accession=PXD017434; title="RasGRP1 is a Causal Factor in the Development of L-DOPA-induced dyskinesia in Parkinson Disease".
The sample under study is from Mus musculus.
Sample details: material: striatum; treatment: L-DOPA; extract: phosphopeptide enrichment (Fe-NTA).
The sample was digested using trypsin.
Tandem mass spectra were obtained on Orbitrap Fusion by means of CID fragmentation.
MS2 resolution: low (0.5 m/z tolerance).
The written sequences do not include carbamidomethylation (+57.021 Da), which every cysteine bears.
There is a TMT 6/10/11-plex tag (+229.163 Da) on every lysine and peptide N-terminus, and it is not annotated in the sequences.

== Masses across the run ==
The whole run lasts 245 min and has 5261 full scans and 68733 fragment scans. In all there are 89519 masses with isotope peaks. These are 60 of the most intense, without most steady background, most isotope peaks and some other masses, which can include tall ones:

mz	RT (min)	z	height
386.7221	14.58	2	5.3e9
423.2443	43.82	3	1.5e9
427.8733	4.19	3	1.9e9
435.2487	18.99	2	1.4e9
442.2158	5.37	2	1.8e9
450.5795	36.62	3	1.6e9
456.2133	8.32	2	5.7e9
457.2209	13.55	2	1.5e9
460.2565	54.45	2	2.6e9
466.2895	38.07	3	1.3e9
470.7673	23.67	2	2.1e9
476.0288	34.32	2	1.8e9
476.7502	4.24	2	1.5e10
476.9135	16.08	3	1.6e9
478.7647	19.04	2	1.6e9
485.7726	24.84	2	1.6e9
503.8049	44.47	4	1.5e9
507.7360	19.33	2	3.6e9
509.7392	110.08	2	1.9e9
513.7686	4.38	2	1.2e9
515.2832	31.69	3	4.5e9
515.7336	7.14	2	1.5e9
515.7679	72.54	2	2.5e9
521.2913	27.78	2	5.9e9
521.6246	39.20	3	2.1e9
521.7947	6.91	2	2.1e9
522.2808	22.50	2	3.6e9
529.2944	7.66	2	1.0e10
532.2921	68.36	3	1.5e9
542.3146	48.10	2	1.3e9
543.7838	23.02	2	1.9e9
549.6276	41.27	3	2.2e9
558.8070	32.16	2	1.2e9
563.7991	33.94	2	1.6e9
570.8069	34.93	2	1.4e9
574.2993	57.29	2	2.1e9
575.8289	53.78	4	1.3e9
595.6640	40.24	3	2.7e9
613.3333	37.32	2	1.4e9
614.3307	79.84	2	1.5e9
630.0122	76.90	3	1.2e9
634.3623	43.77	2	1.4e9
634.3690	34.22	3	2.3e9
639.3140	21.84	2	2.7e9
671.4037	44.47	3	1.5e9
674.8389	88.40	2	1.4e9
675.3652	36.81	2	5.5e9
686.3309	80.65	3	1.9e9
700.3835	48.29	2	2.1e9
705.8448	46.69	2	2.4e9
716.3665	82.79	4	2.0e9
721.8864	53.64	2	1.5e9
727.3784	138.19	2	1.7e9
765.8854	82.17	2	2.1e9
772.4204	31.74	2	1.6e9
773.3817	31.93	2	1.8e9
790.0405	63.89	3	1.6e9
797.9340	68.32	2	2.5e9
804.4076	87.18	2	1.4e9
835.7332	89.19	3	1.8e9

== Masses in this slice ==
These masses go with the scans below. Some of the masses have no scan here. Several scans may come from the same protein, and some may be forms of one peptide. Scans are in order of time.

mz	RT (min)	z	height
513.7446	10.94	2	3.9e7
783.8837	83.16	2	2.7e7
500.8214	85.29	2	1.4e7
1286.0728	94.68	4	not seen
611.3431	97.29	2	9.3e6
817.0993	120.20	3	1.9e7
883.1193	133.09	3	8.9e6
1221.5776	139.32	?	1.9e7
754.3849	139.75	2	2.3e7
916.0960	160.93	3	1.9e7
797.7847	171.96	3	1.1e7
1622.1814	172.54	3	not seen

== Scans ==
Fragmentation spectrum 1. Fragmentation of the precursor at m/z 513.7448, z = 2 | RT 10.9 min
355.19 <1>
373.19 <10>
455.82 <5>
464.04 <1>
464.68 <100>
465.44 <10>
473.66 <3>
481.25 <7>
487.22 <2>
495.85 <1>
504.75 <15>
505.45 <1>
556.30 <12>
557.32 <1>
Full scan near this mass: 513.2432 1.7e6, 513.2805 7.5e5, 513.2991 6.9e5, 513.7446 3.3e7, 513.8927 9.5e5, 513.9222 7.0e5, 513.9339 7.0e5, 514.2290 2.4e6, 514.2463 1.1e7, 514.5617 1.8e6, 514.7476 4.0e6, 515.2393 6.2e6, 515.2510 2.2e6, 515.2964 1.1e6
Sequence: GAES(+79.97)PTR 90%
What each peak is: 373.19 y3 | 556.30 b4-H3PO4 | 464.68 precursor-H3PO4^2+ | 504.75 precursor-H2O^2+ | 557.32 b4-H3PO4 isotope

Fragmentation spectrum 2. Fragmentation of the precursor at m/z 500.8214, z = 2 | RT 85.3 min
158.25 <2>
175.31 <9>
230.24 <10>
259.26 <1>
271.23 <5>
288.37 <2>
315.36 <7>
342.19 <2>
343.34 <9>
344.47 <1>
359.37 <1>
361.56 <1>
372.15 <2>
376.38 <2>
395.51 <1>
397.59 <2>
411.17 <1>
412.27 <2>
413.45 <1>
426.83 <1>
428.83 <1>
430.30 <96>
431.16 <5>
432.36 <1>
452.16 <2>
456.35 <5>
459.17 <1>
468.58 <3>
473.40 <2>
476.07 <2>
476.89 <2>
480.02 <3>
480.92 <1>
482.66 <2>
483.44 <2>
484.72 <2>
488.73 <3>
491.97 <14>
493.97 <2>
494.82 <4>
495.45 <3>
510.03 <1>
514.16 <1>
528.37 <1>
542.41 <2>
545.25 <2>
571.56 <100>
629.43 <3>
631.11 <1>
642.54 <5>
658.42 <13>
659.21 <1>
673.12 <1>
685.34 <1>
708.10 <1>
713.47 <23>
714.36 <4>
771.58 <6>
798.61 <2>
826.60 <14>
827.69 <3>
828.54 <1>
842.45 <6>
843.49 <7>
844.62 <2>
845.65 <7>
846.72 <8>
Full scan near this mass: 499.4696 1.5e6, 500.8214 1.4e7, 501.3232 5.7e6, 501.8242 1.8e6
Sequence: IIDAALR 90%
What each peak is: 175.31 y1 | 430.30 y4 | 658.42 y6 | 343.34 b1 | 456.35 b2 | 571.56 b3 | 642.54 b4 | 713.47 b5 | 826.60 b6 | 158.25 y1-NH3 | 271.23 y2-NH3 | 342.19 y3-NH3 | 315.36 a1 | 491.97 precursor-H2O^2+ | 431.16 y4 isotope | 714.36 b5 isotope | 827.69 b6 isotope

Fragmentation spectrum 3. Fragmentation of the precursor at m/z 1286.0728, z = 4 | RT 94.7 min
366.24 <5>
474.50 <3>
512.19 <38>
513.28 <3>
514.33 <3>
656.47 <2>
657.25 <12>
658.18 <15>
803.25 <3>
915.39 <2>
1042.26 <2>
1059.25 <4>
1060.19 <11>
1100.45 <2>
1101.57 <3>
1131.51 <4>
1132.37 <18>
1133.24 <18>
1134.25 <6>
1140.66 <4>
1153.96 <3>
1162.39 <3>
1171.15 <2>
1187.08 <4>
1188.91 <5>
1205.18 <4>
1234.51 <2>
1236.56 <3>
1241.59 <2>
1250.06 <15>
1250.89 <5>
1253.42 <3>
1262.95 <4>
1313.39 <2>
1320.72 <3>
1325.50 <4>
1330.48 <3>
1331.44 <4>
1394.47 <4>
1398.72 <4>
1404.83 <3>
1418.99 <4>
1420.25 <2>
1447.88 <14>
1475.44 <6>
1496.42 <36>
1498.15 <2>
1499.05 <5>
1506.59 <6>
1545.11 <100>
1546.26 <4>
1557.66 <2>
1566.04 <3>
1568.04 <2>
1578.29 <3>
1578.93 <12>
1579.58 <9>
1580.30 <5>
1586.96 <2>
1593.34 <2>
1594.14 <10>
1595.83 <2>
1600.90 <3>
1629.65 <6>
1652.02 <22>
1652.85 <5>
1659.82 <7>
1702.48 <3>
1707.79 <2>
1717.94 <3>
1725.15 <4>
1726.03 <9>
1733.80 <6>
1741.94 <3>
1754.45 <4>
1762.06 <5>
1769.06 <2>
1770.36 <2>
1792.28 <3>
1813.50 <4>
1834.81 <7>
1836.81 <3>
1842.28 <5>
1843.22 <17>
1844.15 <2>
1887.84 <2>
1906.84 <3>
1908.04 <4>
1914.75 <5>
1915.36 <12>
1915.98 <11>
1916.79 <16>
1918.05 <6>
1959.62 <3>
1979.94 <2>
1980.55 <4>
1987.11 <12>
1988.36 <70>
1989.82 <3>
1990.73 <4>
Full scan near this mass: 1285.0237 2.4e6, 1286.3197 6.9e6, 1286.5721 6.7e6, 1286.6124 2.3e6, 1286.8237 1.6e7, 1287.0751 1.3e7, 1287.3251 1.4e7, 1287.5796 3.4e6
Sequence: none found

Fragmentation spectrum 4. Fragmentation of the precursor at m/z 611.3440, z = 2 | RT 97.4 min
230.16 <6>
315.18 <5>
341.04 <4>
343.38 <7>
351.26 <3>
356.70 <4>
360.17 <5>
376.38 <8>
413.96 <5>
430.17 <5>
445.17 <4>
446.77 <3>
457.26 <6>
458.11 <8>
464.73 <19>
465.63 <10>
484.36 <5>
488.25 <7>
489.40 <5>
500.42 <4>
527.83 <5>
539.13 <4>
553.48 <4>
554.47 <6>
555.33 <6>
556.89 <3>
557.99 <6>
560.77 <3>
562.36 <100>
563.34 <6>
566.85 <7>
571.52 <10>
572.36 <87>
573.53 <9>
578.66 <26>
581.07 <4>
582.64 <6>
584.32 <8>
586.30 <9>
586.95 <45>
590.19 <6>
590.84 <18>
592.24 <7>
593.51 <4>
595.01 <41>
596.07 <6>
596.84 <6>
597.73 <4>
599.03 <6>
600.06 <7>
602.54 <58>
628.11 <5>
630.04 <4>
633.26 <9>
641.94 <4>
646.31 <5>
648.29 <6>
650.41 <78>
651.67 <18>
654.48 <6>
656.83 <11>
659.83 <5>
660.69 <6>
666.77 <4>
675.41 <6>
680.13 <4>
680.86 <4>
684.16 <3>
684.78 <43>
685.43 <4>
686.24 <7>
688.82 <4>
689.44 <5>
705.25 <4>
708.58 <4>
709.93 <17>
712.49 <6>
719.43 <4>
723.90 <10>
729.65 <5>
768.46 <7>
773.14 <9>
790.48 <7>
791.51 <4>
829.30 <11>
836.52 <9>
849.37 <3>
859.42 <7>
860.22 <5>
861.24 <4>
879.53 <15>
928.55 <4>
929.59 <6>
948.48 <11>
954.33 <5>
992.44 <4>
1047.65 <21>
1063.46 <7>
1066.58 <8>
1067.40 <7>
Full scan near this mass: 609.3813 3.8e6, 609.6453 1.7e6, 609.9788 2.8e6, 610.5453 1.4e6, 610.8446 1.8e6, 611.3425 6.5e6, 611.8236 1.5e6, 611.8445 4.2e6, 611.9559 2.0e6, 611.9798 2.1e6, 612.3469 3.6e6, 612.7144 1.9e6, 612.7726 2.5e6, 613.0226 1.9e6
Sequence: LNDFASAVR 70% or other 30%
What each peak is: 650.41 y6 | 879.53 y8 | 343.38 b1 | 457.26 b2 | 572.36 b3 | 719.43 b4 | 790.48 b5 | 948.48 b7 | 1047.65 b8 | 555.33 b3-NH3 | 602.54 precursor-H2O^2+ | 573.53 b3 isotope | 791.51 b5 isotope

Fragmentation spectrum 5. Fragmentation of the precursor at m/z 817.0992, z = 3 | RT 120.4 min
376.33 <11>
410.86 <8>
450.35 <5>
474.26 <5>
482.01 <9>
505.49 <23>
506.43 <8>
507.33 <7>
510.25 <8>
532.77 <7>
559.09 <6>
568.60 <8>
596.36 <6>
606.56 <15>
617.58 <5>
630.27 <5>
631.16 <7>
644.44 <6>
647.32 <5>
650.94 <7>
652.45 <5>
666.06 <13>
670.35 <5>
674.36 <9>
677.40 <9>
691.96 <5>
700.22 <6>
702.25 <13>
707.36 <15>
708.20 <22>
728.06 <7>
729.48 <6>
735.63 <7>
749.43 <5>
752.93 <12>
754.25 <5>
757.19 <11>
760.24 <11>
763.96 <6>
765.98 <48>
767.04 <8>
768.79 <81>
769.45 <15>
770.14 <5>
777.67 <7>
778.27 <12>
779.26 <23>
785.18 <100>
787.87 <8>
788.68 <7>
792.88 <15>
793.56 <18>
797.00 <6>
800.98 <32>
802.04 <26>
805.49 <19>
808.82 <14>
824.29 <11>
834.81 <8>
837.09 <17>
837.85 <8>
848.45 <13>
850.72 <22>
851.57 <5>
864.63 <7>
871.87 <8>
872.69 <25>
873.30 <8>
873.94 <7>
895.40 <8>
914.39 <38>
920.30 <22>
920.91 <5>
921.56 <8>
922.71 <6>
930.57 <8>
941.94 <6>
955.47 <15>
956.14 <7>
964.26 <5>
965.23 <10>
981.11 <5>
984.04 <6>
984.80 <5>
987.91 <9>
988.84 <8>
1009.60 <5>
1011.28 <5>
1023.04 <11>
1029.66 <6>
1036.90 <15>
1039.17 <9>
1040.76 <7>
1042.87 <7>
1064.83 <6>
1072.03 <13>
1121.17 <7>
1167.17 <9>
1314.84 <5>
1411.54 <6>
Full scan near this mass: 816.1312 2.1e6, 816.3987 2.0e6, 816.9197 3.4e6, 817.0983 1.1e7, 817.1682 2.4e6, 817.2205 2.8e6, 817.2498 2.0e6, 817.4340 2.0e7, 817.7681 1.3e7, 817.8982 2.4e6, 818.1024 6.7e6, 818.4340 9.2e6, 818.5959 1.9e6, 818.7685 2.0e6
Sequence: no confident match

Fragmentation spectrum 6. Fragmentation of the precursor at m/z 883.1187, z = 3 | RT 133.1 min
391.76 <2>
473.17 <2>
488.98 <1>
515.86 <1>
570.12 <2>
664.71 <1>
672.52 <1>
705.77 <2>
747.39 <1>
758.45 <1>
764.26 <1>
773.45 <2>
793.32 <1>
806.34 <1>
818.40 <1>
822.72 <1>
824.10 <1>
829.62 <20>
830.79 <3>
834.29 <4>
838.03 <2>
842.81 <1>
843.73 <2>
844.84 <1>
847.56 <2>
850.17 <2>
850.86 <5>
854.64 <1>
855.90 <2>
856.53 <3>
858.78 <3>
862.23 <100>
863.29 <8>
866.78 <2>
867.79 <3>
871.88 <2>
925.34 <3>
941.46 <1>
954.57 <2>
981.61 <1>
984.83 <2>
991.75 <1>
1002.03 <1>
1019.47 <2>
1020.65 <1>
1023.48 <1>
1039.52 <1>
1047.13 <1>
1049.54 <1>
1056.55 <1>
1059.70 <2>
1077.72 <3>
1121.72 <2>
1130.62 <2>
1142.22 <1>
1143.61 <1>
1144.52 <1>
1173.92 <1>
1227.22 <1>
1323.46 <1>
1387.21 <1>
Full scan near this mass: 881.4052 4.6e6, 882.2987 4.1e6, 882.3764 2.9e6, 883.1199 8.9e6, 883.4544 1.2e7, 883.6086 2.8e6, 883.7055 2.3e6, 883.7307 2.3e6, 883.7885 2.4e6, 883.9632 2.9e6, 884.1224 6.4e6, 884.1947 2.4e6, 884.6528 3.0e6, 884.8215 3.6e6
Sequence: PLVTNQHRRTASAGT(+79.97)VSDAEAR isolated at M+1 35% or AFVDLRIPPSLSM(+15.99)LDVYET(+79.97)R 10% or other 55%
What each peak is under the best match: 1019.47 b7 | 834.29 y16-H3PO4^2+ | 1020.65 b7 isotope

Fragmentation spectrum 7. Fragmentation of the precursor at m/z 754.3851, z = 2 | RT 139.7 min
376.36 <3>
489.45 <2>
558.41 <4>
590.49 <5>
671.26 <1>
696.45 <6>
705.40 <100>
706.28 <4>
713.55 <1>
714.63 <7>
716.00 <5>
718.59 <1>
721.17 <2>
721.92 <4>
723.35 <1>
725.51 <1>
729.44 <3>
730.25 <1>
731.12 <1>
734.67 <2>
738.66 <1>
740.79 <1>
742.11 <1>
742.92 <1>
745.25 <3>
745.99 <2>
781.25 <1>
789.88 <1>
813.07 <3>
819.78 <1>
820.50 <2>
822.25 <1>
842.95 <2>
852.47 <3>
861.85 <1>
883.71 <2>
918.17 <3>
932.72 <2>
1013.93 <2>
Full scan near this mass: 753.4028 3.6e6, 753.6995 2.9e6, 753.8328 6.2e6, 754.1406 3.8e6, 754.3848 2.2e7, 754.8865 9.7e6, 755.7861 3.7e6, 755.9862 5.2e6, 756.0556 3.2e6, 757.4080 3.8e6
Sequence: QMS(+79.97)FDLTK 98%
What each peak is: 376.36 y1 | 590.49 y3 | 852.47 y5 | 558.41 b3-H3PO4 | 820.50 b5-H3PO4

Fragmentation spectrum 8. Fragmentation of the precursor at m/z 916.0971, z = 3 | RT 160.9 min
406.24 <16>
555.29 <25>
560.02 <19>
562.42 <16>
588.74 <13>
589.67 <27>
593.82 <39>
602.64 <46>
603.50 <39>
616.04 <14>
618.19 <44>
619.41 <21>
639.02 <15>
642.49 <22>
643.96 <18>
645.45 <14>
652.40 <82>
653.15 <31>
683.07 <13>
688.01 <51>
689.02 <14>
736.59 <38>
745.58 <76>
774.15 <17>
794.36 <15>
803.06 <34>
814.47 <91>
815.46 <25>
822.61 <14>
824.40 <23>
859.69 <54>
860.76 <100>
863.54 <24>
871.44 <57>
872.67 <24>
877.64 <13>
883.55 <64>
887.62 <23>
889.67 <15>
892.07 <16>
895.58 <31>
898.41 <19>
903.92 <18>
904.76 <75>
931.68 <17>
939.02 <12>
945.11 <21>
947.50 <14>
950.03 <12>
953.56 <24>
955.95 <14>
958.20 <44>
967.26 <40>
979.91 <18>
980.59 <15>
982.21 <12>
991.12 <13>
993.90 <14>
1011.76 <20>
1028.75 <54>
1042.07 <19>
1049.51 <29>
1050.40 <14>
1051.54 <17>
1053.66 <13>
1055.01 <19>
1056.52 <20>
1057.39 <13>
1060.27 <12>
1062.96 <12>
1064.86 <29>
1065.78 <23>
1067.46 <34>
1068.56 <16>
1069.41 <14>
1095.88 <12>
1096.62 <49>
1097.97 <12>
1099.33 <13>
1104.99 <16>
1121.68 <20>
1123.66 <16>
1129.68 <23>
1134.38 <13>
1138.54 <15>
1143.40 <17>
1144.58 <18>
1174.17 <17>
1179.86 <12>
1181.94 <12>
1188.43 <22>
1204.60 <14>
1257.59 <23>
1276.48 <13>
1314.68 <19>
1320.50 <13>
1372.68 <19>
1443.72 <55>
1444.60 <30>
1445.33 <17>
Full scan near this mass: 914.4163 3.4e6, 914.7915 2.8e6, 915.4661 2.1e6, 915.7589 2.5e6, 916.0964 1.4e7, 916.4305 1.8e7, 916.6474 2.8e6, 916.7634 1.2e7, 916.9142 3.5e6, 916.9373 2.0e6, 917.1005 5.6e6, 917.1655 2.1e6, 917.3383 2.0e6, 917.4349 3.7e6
Sequence: LCDFGSASHVADNDITPY(+79.97)LVSR 85% or LCDFGSASHVADNDITPYLVS(+79.97)R 10%
What each peak is under the best match: 814.47 y6 | 1028.75 y8 | 1143.40 y9 | 1257.59 y10 | 1372.68 y11 | 1443.72 y12 | 618.19 b3 | 980.59 b7 | 1067.46 b8 | 1204.60 b9 | 652.40 b10^2+ | 688.01 b11^2+ | 745.58 b12^2+ | 967.26 b16^2+ | 1049.51 b8-H2O | 736.59 b12-H2O^2+ | 958.20 b16-H2O^2+ | 815.46 y6 isotope | 1050.40 b8-H2O isotope | 1068.56 b8 isotope | 1444.60 y12 isotope

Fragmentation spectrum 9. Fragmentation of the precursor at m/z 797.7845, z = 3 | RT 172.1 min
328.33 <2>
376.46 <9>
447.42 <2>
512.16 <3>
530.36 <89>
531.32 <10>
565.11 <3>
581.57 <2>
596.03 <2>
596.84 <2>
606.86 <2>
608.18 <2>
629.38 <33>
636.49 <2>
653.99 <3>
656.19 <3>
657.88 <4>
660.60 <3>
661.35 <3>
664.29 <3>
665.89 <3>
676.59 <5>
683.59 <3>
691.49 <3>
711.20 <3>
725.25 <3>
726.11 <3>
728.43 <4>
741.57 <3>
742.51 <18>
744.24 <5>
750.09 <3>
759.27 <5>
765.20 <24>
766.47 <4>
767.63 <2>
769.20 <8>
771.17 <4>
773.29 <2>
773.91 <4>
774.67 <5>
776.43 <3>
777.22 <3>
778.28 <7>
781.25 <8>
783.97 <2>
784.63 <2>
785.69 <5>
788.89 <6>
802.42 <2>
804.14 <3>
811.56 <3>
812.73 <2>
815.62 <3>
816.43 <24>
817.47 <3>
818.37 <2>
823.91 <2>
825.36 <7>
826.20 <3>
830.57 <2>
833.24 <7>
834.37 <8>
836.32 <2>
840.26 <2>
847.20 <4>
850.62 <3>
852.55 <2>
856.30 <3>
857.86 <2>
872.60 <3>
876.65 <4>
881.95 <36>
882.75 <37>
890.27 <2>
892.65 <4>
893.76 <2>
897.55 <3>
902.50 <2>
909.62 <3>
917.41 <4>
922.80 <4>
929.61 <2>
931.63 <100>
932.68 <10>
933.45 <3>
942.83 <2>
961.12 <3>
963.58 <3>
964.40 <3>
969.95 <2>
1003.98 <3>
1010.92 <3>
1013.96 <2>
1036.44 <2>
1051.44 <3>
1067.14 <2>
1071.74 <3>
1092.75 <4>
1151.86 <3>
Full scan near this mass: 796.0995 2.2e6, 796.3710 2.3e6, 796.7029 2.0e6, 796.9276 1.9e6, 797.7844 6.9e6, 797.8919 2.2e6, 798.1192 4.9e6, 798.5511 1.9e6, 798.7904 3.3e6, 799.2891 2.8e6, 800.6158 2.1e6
Sequence: RGS(+79.97)ALGIGAVEESLIVPGK 99%
What each peak is: 376.46 y1 | 530.36 y3 | 629.38 y4 | 742.51 y5 | 1071.74 y8 | 769.20 b13^2+ | 881.95 b15^2+ | 931.63 b16^2+ | 816.43 b14-H2O^2+ | 765.20 precursor-H3PO4^3+ | 531.32 y3 isotope

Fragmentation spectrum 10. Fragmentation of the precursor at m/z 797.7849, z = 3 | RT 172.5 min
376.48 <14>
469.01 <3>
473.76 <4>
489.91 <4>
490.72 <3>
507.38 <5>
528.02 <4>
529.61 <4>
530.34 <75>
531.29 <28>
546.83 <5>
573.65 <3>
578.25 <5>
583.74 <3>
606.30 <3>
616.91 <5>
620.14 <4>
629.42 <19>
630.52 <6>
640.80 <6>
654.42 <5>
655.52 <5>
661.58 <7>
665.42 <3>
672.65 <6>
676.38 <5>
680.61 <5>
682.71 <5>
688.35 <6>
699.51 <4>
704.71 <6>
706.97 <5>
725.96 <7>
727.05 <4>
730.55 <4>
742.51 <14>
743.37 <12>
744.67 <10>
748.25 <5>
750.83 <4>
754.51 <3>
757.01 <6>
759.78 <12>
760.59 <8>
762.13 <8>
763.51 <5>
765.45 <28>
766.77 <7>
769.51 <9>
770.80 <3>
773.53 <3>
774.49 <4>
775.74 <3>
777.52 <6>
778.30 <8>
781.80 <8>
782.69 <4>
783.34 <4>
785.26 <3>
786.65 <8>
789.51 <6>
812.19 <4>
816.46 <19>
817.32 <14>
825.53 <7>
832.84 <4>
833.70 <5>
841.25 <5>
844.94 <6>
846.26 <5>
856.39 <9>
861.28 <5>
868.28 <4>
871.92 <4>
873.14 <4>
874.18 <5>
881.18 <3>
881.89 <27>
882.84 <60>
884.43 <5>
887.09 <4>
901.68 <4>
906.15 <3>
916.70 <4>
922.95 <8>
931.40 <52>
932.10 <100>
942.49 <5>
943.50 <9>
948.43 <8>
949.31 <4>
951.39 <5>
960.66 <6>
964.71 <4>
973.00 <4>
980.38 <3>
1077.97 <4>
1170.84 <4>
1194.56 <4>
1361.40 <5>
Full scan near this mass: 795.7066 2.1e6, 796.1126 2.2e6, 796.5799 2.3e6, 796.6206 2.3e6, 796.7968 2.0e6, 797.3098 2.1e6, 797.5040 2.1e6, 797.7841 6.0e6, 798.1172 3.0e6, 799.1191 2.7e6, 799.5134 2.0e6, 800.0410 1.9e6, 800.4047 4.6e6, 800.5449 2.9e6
Same precursor as scan 9 and at about the same time. The peaks in common include that scan's b15^2+, y1, y3, y4 and y5.
Sequence: RGS(+79.97)ALGIGAVEESLIVPGK 85% or other 15%
What each peak is: 376.48 y1 | 530.34 y3 | 629.42 y4 | 742.51 y5 | 856.39 y15^2+ | 881.89 b15^2+ | 676.38 b12-H3PO4^2+ | 759.78 b13-H2O^2+ | 816.46 b14-H2O^2+ | 882.84 b16-H3PO4^2+ | 922.95 b16-NH3^2+ or b16-H2O^2+ | 931.40 b16^2+ or b17-H3PO4^2+ | 765.45 precursor-H3PO4^3+ | 531.29 y3 isotope | 630.52 y4 isotope

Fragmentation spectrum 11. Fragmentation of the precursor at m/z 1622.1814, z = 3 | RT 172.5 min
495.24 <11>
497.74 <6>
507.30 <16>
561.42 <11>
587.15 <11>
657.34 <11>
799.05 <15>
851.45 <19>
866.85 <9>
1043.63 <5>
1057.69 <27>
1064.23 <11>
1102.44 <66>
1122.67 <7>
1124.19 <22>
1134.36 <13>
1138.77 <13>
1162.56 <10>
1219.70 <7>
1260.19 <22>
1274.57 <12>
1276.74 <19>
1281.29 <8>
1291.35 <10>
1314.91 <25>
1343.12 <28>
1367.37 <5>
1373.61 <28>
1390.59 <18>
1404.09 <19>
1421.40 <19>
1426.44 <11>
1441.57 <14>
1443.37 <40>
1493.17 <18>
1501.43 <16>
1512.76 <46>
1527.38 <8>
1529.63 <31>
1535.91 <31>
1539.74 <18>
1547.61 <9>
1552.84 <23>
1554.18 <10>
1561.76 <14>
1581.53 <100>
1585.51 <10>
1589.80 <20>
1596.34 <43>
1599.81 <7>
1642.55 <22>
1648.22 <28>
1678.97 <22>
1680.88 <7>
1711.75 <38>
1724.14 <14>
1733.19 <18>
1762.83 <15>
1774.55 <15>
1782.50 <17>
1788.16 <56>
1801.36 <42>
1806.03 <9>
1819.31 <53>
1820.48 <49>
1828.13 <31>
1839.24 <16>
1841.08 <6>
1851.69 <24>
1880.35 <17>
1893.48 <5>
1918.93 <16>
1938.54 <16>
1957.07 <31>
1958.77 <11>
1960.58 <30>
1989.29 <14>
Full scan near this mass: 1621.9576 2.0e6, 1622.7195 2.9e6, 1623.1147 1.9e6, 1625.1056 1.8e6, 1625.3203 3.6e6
Sequence: no confident match

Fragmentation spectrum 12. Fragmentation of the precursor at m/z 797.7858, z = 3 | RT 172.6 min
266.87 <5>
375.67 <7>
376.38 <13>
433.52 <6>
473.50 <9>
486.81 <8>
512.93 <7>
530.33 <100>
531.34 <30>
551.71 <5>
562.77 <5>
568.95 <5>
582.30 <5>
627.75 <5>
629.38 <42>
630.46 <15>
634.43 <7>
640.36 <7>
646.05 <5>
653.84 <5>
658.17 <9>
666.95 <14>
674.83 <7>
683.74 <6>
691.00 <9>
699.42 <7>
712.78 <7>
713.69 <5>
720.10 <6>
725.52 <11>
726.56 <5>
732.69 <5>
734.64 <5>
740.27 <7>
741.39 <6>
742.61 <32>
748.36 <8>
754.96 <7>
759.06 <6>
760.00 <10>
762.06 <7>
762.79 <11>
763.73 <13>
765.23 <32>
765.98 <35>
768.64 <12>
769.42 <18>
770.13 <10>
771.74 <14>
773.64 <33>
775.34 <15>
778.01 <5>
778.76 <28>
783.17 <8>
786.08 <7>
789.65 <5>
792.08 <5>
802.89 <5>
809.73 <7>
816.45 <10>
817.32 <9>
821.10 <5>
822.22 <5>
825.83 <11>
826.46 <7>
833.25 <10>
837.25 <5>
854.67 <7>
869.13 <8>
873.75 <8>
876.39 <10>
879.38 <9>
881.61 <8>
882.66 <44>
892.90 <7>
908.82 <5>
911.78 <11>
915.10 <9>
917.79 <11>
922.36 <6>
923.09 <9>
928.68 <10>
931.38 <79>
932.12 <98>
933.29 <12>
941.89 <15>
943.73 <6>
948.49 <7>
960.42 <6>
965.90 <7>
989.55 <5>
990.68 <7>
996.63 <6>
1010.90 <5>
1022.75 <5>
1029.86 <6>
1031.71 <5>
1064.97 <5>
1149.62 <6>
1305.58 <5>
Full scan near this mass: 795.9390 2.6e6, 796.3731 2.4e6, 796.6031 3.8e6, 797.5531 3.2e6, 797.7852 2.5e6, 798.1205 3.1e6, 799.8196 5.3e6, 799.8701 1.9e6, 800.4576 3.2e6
Same precursor as scan 10 and at about the same time. A modification may sit on another residue here, which would move the fragments between the two sites. The peaks in common include that scan's y1, y4 and y5.
Sequence: RGSALGIGAVEES(+79.97)LIVPGK 80% or RGS(+79.97)ALGIGAVEESLIVPGK 5%
What each peak is under the best match: 376.38 y1 | 433.52 y2 | 629.38 y4 | 742.61 y5 | 1022.75 y7 | 771.74 b6 | 941.89 b8 | 825.83 b14^2+ | 725.52 y5-NH3 | 762.06 y13-H3PO4^2+ | 720.10 b13-H3PO4^2+ | 760.00 b13-H2O^2+ | 816.45 b14-H2O^2+ | 833.25 b15-H3PO4^2+ | 530.33 y3 or b3 | 765.23 precursor-H3PO4^3+ | 630.46 y4 isotope | 726.56 y5-NH3 isotope

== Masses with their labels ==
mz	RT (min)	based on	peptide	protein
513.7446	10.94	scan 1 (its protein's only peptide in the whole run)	GAES(+79.97)PTR	Snx14 (rests on one peptide)
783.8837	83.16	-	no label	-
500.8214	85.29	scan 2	IIDAALR	Cox5a
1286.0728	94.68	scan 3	no label	-
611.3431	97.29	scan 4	LNDFASAVR (uncertain)	Cox5a, if the peptide is right
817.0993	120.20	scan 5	no label	-
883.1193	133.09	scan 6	PLVTNQHRRTASAGT(+79.97)VSDAEAR isolated at M+1 (only a guess)	-
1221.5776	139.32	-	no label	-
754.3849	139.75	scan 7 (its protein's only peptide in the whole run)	QMS(+79.97)FDLTK	Kidins220 (rests on one peptide)
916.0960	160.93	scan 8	LCDFGSASHVADNDITPY(+79.97)LVSR (site uncertain)	Prp4k
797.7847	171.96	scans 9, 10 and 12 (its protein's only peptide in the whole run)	RGS(+79.97)ALGIGAVEESLIVPGK	Rap1gap (rests on one peptide)
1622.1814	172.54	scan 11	no label	-